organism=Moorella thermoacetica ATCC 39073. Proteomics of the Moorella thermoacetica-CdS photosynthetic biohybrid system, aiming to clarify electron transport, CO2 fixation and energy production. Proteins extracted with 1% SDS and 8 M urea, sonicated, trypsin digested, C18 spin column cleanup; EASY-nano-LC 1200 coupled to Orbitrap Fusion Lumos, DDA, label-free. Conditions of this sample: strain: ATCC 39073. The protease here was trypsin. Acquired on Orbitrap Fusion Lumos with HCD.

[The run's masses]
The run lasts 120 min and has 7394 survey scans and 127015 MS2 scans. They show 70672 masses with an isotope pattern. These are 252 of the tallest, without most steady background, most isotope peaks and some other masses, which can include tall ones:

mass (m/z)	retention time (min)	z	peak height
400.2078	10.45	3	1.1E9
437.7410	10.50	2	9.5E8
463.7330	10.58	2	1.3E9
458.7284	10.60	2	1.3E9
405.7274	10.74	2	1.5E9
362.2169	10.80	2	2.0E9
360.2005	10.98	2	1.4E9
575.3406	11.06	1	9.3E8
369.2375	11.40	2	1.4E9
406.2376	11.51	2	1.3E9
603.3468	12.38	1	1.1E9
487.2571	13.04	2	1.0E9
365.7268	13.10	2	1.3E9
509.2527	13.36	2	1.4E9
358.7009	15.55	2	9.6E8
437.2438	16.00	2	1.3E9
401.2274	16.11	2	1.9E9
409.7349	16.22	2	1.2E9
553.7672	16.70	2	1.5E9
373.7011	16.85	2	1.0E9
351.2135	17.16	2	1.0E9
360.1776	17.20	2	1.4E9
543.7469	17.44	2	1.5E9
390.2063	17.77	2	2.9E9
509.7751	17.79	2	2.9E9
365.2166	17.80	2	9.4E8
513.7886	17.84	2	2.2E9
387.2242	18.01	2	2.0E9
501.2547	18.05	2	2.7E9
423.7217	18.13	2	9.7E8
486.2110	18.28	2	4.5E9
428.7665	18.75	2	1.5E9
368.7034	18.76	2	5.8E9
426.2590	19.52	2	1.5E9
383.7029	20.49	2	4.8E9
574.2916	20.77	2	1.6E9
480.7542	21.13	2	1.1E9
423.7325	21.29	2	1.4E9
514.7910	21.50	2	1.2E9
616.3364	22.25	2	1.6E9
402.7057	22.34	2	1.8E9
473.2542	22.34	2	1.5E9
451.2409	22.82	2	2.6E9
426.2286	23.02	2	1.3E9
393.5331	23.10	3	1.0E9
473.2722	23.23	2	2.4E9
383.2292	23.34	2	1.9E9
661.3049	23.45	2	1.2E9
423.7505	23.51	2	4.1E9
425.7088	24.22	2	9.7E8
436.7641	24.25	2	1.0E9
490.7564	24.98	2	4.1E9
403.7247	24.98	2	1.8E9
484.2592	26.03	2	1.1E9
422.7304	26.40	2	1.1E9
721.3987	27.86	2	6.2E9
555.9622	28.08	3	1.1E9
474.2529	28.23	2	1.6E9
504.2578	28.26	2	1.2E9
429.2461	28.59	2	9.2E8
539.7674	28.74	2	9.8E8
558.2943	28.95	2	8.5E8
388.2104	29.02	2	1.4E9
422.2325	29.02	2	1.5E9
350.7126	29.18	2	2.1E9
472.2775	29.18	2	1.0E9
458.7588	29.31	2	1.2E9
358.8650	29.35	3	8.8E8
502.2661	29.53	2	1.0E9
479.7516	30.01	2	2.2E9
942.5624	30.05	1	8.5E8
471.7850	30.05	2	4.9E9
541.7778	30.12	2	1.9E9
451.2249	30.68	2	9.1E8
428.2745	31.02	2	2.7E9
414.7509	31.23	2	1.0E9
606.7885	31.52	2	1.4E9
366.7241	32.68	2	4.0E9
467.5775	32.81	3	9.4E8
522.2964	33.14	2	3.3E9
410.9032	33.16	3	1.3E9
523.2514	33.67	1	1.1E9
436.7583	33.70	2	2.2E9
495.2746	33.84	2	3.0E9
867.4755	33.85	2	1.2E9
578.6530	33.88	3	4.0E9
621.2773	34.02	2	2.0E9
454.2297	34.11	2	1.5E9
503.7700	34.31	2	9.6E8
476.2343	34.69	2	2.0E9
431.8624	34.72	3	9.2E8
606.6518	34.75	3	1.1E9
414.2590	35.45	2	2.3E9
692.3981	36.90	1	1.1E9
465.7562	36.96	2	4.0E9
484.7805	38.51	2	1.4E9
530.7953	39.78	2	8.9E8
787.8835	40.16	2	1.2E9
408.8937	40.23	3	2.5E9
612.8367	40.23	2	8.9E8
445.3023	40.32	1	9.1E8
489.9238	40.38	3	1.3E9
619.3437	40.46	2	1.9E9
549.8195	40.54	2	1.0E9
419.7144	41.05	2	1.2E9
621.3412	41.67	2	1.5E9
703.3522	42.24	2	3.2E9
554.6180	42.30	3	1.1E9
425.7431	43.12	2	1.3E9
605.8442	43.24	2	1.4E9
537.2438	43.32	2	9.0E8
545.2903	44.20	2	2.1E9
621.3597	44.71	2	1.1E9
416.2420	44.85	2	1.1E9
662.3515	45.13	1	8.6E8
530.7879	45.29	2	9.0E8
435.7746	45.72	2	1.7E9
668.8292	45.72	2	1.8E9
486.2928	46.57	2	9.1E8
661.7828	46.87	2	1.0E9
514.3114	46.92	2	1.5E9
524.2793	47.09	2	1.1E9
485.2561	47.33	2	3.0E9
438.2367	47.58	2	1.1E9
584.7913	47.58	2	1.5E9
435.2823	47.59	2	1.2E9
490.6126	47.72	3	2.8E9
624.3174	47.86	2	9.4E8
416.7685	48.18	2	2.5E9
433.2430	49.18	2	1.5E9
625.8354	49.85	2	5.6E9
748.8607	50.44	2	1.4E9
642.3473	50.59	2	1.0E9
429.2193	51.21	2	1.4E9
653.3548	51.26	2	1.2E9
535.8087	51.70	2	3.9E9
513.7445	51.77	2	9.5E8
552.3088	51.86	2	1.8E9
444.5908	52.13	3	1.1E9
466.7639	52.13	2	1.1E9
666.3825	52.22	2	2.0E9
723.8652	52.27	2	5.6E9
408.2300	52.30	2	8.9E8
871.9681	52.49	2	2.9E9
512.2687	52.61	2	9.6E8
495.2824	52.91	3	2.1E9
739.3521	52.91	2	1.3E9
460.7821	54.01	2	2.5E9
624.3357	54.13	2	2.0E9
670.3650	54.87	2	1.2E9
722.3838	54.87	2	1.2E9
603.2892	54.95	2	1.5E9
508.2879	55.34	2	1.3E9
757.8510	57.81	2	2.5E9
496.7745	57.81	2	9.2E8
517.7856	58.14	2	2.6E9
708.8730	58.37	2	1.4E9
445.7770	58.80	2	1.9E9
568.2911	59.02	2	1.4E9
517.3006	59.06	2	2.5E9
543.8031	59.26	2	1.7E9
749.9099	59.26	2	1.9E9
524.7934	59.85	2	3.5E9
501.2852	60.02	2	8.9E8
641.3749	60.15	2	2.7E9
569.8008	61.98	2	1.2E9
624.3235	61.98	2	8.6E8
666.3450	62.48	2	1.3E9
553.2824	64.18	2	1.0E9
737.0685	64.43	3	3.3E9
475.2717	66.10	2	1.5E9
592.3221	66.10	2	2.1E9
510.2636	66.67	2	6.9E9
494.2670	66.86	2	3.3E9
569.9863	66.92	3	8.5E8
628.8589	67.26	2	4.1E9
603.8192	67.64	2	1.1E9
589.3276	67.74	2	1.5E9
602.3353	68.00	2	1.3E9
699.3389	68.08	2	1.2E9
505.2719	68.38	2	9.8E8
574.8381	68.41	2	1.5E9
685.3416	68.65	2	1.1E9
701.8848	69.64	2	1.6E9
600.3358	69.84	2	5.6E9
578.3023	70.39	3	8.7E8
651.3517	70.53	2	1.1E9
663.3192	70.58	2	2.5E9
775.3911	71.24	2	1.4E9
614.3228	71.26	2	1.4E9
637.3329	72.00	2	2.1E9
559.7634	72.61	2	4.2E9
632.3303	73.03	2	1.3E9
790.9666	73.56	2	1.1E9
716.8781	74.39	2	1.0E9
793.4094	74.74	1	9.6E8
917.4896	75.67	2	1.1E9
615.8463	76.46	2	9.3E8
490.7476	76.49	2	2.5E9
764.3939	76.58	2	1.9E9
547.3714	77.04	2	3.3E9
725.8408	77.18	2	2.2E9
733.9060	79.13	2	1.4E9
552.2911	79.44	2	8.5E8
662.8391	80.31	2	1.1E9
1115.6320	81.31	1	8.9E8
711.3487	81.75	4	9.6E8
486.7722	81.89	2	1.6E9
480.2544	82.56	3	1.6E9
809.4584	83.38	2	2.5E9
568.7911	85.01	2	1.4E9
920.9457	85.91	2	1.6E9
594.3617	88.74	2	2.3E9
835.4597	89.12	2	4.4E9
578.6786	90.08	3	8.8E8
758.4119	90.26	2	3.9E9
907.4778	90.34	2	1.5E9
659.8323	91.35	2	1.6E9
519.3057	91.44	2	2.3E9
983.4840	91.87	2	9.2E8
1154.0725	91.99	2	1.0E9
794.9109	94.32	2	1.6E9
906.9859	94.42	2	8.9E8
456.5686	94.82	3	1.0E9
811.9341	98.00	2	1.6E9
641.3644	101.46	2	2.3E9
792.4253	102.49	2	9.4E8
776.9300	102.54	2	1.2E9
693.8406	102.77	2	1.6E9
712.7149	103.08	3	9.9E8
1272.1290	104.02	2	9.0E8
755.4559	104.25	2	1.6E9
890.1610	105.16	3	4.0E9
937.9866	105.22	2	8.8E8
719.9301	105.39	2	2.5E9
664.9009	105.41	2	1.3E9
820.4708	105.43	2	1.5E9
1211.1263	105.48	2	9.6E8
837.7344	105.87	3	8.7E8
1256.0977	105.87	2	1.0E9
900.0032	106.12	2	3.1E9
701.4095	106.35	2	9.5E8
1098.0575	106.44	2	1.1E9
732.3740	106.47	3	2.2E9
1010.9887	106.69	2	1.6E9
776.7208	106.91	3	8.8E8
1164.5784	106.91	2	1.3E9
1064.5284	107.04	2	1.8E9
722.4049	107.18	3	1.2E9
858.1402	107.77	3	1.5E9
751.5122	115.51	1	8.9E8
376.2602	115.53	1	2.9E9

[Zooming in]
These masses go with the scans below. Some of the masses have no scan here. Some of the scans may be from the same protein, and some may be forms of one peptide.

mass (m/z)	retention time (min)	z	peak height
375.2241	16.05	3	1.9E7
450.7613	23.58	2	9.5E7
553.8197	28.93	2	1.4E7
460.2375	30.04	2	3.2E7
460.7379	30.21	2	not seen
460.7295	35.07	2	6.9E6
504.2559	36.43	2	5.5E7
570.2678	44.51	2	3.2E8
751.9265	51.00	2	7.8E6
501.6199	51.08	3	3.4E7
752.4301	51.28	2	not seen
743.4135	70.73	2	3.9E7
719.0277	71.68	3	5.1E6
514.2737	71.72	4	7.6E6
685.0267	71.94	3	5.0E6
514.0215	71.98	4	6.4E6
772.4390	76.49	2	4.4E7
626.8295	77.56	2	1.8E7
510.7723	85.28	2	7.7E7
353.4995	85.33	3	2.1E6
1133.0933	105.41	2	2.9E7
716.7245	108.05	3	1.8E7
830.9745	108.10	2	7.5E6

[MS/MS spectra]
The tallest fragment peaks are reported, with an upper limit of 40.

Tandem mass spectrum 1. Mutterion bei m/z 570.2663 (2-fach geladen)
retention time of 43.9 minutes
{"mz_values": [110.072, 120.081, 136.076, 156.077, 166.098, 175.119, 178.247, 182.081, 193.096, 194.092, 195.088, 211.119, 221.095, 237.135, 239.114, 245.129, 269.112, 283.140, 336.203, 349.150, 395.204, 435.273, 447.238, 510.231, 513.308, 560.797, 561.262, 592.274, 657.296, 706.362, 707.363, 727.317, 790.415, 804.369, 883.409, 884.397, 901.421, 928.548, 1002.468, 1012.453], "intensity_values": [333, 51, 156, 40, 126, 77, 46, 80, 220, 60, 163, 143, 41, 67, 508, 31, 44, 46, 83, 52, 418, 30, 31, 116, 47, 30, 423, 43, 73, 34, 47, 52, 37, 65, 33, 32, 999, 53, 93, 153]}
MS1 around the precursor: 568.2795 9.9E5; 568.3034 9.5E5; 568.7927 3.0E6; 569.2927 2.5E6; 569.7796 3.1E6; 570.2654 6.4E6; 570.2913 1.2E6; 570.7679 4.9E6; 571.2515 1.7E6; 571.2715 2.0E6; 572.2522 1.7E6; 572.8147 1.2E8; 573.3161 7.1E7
Peak labels: none
Possible peptides: no peptide assigned

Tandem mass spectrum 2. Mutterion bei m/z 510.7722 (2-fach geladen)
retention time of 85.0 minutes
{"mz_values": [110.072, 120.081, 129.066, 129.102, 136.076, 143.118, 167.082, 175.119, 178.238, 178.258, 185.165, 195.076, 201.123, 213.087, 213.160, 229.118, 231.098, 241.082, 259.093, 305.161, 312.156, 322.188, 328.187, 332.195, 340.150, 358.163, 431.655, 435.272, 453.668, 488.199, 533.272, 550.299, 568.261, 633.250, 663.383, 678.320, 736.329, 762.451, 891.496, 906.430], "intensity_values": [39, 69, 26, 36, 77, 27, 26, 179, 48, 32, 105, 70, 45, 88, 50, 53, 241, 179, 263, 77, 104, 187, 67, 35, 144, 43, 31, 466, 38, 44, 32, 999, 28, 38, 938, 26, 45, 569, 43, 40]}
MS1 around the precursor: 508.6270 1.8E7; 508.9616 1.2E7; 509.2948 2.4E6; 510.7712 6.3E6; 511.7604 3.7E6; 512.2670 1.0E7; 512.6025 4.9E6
Peak labels:
120.081 → F immonium
175.119 → y1
185.165 → VL-28 internal
201.123 → EV-28 internal
213.160 → VL internal
229.118 → EV internal
231.098 → a2
241.082 → b2-18
259.093 → b2
305.161 → y2-17
322.188 → y2
328.187 → VLD internal
332.195 → y5^2
340.150 → b3-18
358.163 → b3
435.272 → y3
533.272 → y4-17
550.299 → y4
568.261 → b5-18
663.383 → y5
762.451 → y6
891.496 → y7
Possible peptides:
- EEVLDIFR: near certain, 99%

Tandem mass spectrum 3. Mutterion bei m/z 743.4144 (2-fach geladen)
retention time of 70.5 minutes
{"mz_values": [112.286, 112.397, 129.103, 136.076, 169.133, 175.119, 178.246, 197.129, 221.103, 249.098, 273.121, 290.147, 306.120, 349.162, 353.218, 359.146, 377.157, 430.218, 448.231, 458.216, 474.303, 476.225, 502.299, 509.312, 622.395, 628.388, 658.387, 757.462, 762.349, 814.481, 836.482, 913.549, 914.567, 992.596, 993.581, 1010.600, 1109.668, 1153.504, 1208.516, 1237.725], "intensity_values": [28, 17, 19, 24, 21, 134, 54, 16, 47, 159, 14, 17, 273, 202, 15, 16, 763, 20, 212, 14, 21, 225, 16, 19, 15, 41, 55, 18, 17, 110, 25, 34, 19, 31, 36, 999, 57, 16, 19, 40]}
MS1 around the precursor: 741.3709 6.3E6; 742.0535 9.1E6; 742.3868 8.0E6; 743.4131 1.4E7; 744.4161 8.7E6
Peak labels:
169.133 → VP-28 internal
175.119 → y1
197.129 → VP internal
221.103 → a2
249.098 → b2
273.121 → y2-17
290.147 → y2
306.120 → b3
349.162 → a4
353.218 → VPVG internal
359.146 → b4-18
377.157 → b4
448.231 → a5
458.216 → b5-18
476.225 → b5
502.299 → y4
509.312 → PVGVGV internal
658.387 → y6
757.462 → y7
814.481 → y8
913.549 → y9
992.596 → y10-18
993.581 → y10-17
1010.600 → y10
1109.668 → y11
1237.725 → y13
Possible peptides:
- [Gln->pyro-Glu]-QHGAVPVGVGVLVDR: near certain, 99%

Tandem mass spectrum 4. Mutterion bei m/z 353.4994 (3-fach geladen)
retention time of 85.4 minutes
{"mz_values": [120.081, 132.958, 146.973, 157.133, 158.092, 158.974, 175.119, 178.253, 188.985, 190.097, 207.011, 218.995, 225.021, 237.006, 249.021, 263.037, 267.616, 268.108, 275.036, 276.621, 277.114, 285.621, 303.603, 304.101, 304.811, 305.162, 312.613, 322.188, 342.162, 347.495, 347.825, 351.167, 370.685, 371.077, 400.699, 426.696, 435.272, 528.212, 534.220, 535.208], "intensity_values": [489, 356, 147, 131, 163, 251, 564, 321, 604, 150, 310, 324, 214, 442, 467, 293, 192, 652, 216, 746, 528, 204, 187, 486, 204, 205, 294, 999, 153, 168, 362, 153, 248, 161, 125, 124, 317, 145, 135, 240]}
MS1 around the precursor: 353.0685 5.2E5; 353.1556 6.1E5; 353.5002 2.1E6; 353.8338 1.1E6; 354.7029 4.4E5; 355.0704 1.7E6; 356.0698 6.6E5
Against scan 2, the neutral mass is about 37.95 Da heavier. Shared peaks include scan 2's y1, y2 and y3. Moved by the same mass, divided by the ion's charge: that scan's y5^2 to 351.167.
Peak labels:
120.081 → F immonium
158.092 → y1-17
175.119 → y1
285.621 → y4-18^2
305.162 → y2-17
322.188 → y2
342.162 → y5-18^2
347.495 → precursor-18^3
347.825 → precursor-17^3
351.167 → y5^2
400.699 → y6^2
435.272 → y3
Possible peptides:
- EEVLDIFR with a calcium ion in place of two protons (+37.947 Da) (unlocalised): very likely, 90%

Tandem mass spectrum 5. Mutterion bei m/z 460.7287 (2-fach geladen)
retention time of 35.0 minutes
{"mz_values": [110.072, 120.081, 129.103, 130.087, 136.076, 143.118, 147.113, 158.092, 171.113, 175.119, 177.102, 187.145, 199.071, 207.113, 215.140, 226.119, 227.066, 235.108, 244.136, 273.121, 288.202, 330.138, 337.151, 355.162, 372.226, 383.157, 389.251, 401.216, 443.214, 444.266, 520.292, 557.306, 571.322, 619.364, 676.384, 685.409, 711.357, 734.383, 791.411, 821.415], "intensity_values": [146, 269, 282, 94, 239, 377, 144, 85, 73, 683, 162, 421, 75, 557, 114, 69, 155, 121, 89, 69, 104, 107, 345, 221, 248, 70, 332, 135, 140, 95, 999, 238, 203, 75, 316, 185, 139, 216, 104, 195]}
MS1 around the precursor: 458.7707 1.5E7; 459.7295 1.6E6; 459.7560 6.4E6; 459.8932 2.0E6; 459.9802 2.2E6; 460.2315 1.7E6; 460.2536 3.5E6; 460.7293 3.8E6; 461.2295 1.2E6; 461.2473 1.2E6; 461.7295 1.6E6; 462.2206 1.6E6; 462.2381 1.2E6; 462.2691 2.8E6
Peak labels:
158.092 → y1-17
175.119 → y1
227.066 → b2-18
288.202 → y2
372.226 → y3-17
383.157 → b4-18
389.251 → y3
520.292 → y4
619.364 → y5
676.384 → y6
791.411 → y7
Possible peptides:
- EN[Deamidated]GVMTLR: near certain, 99%

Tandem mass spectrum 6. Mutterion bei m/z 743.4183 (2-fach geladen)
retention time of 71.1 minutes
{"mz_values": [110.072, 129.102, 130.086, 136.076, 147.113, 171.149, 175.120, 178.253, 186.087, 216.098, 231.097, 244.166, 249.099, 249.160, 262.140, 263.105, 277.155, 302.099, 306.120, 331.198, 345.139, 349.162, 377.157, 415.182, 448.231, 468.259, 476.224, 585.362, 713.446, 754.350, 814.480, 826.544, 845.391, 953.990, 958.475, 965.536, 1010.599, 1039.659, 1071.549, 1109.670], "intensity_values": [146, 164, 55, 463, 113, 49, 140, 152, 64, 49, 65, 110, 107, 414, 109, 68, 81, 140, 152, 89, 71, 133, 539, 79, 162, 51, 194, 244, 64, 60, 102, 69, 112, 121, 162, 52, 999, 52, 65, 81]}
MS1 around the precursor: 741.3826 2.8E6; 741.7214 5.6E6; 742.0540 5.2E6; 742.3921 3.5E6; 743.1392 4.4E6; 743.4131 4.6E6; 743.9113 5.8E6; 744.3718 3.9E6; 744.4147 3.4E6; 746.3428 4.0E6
The same precursor as scan 3. Recurring here: that scan's b2, b3, b4, b5, y1, y8, y10 and y11.
Peak labels:
110.072 → H immonium
175.120 → y1
249.099 → b2
306.120 → b3
349.162 → a4
377.157 → b4
448.231 → a5
476.224 → b5
814.480 → y8
1010.599 → y10
1109.670 → y11
Possible peptides:
- [Gln->pyro-Glu]-QHGAVPVGVGVLVDR: very likely, 90%

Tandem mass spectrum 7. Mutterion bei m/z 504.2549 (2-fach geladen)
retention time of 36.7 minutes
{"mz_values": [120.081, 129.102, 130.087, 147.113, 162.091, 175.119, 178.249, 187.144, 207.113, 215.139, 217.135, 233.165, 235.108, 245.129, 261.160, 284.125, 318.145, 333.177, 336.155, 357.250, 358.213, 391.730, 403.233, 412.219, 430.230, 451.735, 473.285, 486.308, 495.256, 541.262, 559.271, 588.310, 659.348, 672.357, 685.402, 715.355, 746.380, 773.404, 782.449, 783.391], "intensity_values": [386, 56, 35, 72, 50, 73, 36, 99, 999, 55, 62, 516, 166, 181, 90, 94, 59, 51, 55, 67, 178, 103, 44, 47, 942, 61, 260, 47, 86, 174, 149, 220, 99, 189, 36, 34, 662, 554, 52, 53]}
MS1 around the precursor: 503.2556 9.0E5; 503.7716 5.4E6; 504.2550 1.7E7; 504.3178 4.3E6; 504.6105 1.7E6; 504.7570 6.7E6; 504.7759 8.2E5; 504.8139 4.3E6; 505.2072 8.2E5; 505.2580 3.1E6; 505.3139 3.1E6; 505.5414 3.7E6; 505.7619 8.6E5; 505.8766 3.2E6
Peak labels:
120.081 → F immonium
129.102 → y1-18
130.087 → y1-17
147.113 → y1
187.144 → TL-28 internal
207.113 → a2
215.139 → TL internal
235.108 → b2
284.125 → EPG internal
318.145 → b3-18
333.177 → y3
336.155 → b3
412.219 → y4-18
430.230 → y4
451.735 → y8-18^2
495.256 → precursor-18^2
541.262 → y5-18
559.271 → y5
672.357 → y6
773.404 → y7
Possible peptides:
- SFTLEPGEK: near certain, 99%
Probable co-eluting peptide: FISADGGIAR, 2+, precursor 503.77. Ions: y1 175.119, b2 261.160, y5 473.285, y6 588.310, y7 659.348, y8 746.380

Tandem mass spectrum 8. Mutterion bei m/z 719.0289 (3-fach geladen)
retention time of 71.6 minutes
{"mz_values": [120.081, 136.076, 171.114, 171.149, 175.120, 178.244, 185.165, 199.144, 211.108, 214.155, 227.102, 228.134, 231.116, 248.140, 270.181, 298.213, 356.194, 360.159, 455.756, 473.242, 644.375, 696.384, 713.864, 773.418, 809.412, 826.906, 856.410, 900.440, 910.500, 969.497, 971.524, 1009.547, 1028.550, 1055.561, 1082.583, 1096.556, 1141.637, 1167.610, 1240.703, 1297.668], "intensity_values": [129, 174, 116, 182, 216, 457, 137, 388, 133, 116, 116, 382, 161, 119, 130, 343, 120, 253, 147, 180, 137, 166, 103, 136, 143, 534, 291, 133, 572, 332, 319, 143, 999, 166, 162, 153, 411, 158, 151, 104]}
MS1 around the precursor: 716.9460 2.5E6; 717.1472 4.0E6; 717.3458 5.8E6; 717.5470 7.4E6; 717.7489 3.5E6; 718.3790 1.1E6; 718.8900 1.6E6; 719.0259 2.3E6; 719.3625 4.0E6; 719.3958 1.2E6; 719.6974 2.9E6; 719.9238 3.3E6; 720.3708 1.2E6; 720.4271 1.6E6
Peak labels:
120.081 → F immonium
175.120 → y1
211.108 → b2-17
228.134 → b2
356.194 → b3
696.384 → y6
713.864 → y12^2
826.906 → y14^2
856.410 → y7
900.440 → y15^2
969.497 → y8
1082.583 → y9
1297.668 → y11
Possible peptides:
- VQQFPEENTLLC[Carbamidomethyl]HELAAR: near certain, 99%
Probable co-eluting peptide: VVVIGGGNVAIDVAR, 2+, precursor 719.92. Ions: b2 199.144, b3 298.213, y6 644.375, y10 971.524, y11 1028.550, y12 1141.637, y13 1240.703

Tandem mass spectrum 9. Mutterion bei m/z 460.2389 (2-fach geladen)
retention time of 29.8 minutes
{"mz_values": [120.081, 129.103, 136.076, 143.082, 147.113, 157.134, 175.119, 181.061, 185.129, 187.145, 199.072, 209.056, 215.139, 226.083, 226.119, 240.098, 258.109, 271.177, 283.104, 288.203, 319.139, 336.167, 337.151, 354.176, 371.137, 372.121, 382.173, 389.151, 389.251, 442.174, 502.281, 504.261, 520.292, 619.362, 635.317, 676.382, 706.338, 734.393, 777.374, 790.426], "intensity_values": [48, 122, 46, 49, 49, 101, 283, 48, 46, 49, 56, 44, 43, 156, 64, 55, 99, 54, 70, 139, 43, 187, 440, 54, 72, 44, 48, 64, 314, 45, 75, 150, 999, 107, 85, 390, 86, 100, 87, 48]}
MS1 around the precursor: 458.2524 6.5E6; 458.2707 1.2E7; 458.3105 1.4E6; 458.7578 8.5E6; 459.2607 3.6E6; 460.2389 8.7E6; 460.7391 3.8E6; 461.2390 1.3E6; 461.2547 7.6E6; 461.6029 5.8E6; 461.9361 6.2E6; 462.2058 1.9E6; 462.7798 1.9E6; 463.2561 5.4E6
Against scan 5, this peptide measures about 0.98 Da lighter. Shared peaks include that scan's y1, y2, y3, y4, y5 and y6. Shifted by that mass: that scan's y7 to 790.426.
Peak labels:
175.119 → y1
187.145 → TL-28 internal
215.139 → TL internal
226.083 → b2-18
271.177 → y2-17
283.104 → b3-18
288.203 → y2
382.173 → b4-18
389.251 → y3
502.281 → y4-18
520.292 → y4
619.362 → y5
676.382 → y6
790.426 → y7
Possible peptides:
- ENGVMTLR: near certain, 99%

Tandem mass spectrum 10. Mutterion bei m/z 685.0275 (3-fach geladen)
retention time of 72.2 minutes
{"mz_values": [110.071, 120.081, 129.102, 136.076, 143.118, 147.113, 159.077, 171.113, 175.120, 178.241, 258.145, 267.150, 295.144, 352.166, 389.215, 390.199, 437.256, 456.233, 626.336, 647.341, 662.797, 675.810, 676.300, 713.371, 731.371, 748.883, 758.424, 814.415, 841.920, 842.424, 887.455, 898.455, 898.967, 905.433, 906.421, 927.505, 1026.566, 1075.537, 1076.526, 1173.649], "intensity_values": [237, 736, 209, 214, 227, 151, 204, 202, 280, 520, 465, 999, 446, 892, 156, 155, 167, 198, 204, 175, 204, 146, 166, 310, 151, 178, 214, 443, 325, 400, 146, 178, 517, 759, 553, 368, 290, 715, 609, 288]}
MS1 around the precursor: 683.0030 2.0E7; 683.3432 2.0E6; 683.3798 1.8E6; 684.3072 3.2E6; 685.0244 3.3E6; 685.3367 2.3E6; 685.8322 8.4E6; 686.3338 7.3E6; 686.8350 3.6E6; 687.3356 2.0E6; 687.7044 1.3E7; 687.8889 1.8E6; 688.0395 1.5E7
Peak labels:
110.071 → H immonium
120.081 → F immonium
159.077 → b2
175.120 → y1
258.145 → b3
456.233 → y4
626.336 → y6
647.341 → y12-17^2
713.371 → y7
748.883 → y14^2
814.415 → y8
841.920 → y15^2
842.424 → y15^2 isotope
898.455 → y16^2
927.505 → y9
1026.566 → y10
1173.649 → y11
Possible peptides:
- TGVLWEGHFVLTSGLHSGR: near certain, 99%

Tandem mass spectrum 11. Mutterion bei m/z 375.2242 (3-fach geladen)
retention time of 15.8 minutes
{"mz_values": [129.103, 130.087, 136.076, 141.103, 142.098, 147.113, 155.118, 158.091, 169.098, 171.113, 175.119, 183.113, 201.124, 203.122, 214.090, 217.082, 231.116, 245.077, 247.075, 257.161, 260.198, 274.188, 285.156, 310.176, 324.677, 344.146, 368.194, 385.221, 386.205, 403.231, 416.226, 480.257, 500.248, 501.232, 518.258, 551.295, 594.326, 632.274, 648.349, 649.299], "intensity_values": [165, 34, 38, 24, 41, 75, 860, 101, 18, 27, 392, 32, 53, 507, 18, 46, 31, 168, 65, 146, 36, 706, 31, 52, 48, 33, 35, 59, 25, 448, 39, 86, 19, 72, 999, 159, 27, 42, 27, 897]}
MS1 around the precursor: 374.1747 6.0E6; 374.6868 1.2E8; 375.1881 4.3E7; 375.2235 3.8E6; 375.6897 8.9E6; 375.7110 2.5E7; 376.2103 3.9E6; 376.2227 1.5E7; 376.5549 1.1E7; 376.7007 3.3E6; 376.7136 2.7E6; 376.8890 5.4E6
Peak labels:
158.091 → a2
175.119 → y1
257.161 → a3
285.156 → b3
416.226 → y4
Possible peptides:
- QGVPVVKPGSR: toss-up, 45%
- GKLPRPPGSSK: long shot, 10%

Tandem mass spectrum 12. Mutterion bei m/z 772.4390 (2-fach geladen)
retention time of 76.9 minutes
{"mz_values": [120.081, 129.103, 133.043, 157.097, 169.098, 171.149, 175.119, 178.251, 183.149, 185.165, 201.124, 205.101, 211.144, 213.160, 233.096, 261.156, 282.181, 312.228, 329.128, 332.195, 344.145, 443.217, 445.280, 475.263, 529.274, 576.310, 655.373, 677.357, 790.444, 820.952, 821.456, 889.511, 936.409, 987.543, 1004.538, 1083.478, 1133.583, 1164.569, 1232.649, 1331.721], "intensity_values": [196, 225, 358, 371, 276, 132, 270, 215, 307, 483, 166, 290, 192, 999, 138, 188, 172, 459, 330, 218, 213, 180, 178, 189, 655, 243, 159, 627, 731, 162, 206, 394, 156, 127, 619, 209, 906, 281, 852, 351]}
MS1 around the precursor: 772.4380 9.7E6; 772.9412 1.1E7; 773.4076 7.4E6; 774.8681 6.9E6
Peak labels:
175.119 → y1
185.165 → a2
213.160 → b2
312.228 → b3
344.145 → VED internal
443.217 → VVED internal
475.263 → y5
576.310 → y6
655.373 → b6
677.357 → y7
790.444 → y8
889.511 → y9
1004.538 → y10
1133.583 → y11
1232.649 → y12
1331.721 → y13
Possible peptides:
- VLVVEDVITTGGSVR: near certain, 99%

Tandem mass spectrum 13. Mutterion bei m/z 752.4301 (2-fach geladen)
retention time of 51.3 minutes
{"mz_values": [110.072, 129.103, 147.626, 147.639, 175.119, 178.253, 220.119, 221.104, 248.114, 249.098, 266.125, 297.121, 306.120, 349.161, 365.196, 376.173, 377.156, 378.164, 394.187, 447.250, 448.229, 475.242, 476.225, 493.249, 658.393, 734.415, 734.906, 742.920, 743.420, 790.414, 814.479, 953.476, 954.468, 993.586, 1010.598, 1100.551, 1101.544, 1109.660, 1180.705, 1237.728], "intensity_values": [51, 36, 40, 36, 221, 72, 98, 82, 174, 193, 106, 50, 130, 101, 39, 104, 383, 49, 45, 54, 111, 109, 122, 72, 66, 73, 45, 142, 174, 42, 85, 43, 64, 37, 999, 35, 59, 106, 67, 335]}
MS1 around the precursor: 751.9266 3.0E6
Peak labels:
110.072 → H immonium
175.119 → y1
248.114 → b2-18
249.098 → b2-17
266.125 → b2
306.120 → b3-17
365.196 → HGAV internal
376.173 → b4-18
377.156 → b4-17
394.187 → b4
475.242 → b5-18
476.225 → b5-17
493.249 → b5
658.393 → y6
742.920 → precursor-18^2
743.420 → precursor-18^2 isotope
814.479 → y8
1010.598 → y10
1109.660 → y11
1180.705 → y12
1237.728 → y13
Possible peptides:
- QHGAVPVGVGVLVDR selected as M+1: near certain, 99%

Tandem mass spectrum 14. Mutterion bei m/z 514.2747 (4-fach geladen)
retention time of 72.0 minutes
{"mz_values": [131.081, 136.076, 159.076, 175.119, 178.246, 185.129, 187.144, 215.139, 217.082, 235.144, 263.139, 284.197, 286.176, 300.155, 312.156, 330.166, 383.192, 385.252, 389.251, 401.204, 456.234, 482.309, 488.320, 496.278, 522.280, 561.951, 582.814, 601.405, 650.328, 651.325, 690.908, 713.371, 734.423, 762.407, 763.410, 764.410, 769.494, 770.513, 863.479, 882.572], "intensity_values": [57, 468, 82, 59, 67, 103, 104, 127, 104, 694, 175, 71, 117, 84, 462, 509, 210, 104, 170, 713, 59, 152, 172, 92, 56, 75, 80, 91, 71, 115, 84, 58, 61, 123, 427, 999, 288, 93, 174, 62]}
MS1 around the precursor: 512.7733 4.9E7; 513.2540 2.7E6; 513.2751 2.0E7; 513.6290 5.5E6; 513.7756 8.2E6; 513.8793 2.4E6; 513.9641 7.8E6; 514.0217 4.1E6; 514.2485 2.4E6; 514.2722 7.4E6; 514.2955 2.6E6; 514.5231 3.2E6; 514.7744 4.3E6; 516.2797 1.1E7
Peak labels:
131.081 → a2
159.076 → b2
175.119 → y1
456.234 → y4
713.371 → y7
Possible peptides:
- TGVLWEGHFVLTSGLHSGR selected as M+1: long shot, 25%

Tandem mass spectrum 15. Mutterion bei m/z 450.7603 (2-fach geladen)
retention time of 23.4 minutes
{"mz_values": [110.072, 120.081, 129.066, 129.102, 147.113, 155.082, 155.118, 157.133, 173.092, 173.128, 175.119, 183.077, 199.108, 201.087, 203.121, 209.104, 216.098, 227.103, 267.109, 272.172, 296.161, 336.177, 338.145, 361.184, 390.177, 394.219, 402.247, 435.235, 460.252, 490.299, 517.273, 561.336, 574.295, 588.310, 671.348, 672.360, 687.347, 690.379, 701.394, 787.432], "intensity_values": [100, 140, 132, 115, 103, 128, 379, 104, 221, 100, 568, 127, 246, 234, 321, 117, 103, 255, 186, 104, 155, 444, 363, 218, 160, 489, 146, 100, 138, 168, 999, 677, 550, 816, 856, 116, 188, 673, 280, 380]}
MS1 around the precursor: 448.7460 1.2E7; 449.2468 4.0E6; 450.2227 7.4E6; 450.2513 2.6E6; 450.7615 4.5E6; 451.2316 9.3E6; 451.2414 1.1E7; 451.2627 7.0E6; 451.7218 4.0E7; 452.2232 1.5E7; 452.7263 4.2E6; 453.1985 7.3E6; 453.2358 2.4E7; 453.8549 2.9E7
Peak labels:
175.119 → y1
394.219 → y7^2
490.299 → y4
561.336 → y5
690.379 → y6
787.432 → y7
Possible peptides:
- IPEATITR: near certain, 99%
Probable co-eluting peptide: EALAGVADR, 2+, precursor 451.24. Ions: b2 201.087, y3 361.184, y4 460.252, y5 517.273, y6 588.310, y7 701.394

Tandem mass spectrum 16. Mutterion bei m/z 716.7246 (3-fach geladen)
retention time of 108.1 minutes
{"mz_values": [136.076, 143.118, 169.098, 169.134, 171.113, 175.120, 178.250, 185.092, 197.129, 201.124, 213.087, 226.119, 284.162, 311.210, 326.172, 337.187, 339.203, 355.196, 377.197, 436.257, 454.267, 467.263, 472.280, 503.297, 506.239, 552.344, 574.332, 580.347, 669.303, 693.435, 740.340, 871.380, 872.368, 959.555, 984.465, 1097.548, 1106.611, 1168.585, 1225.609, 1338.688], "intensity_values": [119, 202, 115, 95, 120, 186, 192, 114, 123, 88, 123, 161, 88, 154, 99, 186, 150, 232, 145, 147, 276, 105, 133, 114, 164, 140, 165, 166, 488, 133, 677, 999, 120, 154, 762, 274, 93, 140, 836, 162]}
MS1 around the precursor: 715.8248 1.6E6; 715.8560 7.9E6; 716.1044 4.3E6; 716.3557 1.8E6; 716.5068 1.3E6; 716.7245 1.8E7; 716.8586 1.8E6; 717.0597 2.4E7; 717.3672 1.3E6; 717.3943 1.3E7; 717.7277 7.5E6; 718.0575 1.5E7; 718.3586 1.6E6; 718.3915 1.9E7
Peak labels:
136.076 → Y immonium
143.118 → a2
169.098 → PA internal
171.113 → b2
175.120 → y1
201.124 → TV internal
226.119 → GPA internal
339.203 → IGPA internal
355.196 → b4-18
377.197 → y3
454.267 → b5-18
472.280 → b5
506.239 → y4
669.303 → y5
740.340 → y6
871.380 → y7
984.465 → y8
1097.548 → y9
1168.585 → y10
1225.609 → y11
1338.688 → y12
Possible peptides:
- GITTVIGPAIGAIIMAYEMAR: toss-up, 50%
- GITTVIGPALGAIIMAYEMAR: toss-up, 50%

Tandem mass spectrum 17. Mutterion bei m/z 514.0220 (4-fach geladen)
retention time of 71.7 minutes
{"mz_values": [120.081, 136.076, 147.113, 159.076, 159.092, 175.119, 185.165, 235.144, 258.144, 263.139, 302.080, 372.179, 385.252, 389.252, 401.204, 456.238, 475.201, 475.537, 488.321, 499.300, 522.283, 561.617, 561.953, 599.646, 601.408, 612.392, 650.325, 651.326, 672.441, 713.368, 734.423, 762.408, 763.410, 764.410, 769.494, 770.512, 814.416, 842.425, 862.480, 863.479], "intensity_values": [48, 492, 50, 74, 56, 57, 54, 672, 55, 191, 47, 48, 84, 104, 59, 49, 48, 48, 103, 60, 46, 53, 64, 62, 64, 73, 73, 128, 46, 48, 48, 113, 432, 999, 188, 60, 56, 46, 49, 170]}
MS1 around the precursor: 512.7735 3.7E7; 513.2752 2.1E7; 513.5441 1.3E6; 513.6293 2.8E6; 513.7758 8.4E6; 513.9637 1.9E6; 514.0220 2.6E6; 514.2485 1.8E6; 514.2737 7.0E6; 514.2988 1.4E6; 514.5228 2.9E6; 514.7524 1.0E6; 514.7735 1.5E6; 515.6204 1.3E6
Same neutral mass as scan 10, at another charge. The peaks in common include that scan's b2, b3, y1, y7 and y8.
Peak labels:
120.081 → F immonium
159.076 → b2
159.092 → W immonium
175.119 → y1
258.144 → b3
561.617 → y15^3
561.953 → y15^3 isotope
713.368 → y7
814.416 → y8
Possible peptides:
- TGVLWEGHFVLTSGLHSGR: very likely, 90%
Probable co-eluting peptide: ASTM[Oxidation]LHLPALVLTR, 3+, precursor 513.63. Ions: y3 389.252, y4 488.321, y6 672.441, y7 769.494

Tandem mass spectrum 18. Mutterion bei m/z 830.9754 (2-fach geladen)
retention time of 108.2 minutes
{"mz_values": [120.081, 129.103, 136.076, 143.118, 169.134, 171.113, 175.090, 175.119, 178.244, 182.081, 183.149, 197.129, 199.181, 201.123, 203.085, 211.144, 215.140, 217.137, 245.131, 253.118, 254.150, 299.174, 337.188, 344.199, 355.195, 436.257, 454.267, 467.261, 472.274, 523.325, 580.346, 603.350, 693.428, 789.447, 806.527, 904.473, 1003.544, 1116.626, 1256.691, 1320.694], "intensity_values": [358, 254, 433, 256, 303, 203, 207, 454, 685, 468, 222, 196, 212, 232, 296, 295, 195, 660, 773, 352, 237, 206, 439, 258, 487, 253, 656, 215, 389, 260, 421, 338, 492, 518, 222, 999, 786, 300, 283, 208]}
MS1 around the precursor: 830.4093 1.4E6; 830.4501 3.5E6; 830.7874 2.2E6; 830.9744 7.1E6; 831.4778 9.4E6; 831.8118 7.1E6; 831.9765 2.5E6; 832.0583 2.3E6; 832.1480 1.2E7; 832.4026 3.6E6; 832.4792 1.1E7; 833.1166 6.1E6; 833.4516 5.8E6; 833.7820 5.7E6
Peak labels:
136.076 → Y immonium
143.118 → a2
171.113 → b2
182.081 → y1
253.118 → y2
254.150 → b3-18
355.195 → b4-18
454.267 → b5-18
472.274 → b5
523.325 → PAIGAI internal
Possible peptides:
- GITTVIGPAIGAIIMAY: toss-up, 50%
- GITTVIGPALGAIIMAY: long shot, 30%

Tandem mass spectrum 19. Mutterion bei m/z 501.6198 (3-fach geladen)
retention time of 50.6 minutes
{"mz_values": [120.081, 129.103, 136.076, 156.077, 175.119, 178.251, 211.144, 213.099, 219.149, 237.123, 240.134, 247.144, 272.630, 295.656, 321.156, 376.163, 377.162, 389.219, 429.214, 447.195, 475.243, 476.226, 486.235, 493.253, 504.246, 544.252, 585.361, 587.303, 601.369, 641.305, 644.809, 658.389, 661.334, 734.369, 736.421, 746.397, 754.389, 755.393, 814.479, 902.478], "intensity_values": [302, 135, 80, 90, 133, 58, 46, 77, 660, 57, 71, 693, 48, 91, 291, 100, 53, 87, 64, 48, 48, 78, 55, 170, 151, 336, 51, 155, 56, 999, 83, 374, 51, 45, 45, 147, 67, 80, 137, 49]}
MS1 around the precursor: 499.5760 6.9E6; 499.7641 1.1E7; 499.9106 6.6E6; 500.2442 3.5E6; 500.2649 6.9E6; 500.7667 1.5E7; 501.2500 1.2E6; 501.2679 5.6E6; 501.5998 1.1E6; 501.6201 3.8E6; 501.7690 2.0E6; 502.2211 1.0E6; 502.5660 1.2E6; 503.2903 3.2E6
Relative to scan 6, the neutral mass is about 17.02 Da heavier. Recurring here: that scan's y1 and y8. Shifted by that mass: that scan's b5 to 493.253.
Peak labels:
175.119 → y1
295.656 → b6^2
377.162 → b4-17
389.219 → y3
475.243 → b5-18
476.226 → b5-17
493.253 → b5
601.369 → y5
658.389 → y6
746.397 → b8
814.479 → y8
902.478 → b10
Possible peptides:
- QHGAVPVGVGVLVDR: near certain, 99%

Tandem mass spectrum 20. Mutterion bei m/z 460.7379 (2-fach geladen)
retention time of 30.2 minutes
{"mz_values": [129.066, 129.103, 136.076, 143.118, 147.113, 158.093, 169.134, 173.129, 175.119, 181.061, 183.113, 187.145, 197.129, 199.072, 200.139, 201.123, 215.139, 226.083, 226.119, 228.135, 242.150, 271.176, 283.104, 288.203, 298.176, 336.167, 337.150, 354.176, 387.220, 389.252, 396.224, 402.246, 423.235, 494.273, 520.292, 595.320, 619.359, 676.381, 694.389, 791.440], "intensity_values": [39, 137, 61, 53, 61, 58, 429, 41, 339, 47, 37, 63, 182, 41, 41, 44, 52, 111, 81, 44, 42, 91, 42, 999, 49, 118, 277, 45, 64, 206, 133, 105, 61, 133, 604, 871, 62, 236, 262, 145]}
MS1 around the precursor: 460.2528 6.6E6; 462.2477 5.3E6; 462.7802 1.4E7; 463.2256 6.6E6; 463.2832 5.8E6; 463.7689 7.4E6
Peak labels:
158.093 → y1-17
175.119 → y1
187.145 → TL-28 internal
197.129 → TL-18 internal
215.139 → TL internal
226.083 → b2-18
271.176 → y2-17
283.104 → b3-18
288.203 → y2
389.252 → y3
520.292 → y4
619.359 → y5
676.381 → y6
Possible peptides:
- ENGVMTLR selected as M+1: near certain, 99%

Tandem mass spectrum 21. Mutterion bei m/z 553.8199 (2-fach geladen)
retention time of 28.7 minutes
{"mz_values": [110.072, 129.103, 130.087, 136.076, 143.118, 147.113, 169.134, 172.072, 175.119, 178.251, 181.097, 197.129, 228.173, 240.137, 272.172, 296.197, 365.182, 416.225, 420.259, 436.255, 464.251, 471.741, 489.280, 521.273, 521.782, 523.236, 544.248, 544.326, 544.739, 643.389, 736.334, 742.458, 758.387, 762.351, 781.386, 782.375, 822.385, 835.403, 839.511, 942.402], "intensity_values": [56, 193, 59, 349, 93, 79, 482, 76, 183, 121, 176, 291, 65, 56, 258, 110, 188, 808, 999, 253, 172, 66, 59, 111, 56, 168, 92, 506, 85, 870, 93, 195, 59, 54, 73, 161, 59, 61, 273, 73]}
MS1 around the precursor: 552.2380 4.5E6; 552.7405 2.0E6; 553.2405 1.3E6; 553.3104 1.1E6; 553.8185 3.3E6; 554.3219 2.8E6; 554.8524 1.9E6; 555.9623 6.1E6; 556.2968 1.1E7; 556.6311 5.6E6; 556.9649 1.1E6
Peak labels:
169.134 → VP-28 internal
175.119 → y1
197.129 → VP internal
228.173 → VK internal
240.137 → a3
296.197 → VPV internal
365.182 → b4
416.225 → y4
420.259 → y8^2
436.255 → a5
464.251 → b5
544.326 → y5
643.389 → y6
742.458 → y7
839.511 → y8
Possible peptides:
- [Gln->pyro-Glu]-QGVPVVKPGSR: near certain, 99%

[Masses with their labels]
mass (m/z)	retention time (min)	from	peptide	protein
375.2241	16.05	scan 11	QGVPVVKPGSR (only a guess)	pyrE, if the peptide is right
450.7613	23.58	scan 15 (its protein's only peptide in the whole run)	IPEATITR	Redox-sensing transcriptional repressor Rex (A0A1D7X8F8) (rests on one peptide)
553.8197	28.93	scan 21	[Gln->pyro-Glu]-QGVPVVKPGSR	pyrE
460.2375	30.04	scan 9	ENGVMTLR	pyrE
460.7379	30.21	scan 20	ENGVMTLR selected as M+1	pyrE
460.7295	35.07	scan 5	EN[Deamidated]GVMTLR	pyrE
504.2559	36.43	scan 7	SFTLEPGEK	pyrE
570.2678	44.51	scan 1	unknown	-
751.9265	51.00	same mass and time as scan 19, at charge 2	QHGAVPVGVGVLVDR	pyrE
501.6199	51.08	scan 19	QHGAVPVGVGVLVDR	pyrE
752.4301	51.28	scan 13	QHGAVPVGVGVLVDR selected as M+1	pyrE
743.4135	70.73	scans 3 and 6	[Gln->pyro-Glu]-QHGAVPVGVGVLVDR	pyrE
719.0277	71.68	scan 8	VQQFPEENTLLC[Carbamidomethyl]HELAAR	pyrE
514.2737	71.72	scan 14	TGVLWEGHFVLTSGLHSGR selected as M+1 (only a guess)	pyrE, if the peptide is right
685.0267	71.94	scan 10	TGVLWEGHFVLTSGLHSGR	pyrE
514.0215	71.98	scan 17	TGVLWEGHFVLTSGLHSGR	pyrE
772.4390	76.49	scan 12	VLVVEDVITTGGSVR	pyrE
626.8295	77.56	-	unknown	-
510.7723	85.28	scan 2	EEVLDIFR	pyrE
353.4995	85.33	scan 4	EEVLDIFR plus a calcium ion in place of two protons (+37.947 Da), site not determined	pyrE
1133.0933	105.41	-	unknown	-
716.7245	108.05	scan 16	GITTVIGPAIGAIIMAYEMAR (I or L uncertain)	pyrE
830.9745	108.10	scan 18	GITTVIGPAIGAIIMAY (uncertain)	pyrE, if the peptide is right

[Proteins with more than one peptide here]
- Scans 2, 3, 4, 5, 6, 7, 8, 9, 10, 12, 13, 16, 17, 19, 20 and 21: 9 peptides of Orotate phosphoribosyltransferase (pyrE, Q2RGM1). These scans cover residues 5-12, 14-32, 39-56, 61-81, 93-100, 102-125, 133-147 and 179-189 of its 193 residues. Scans 11, 14 and 18 may belong here too.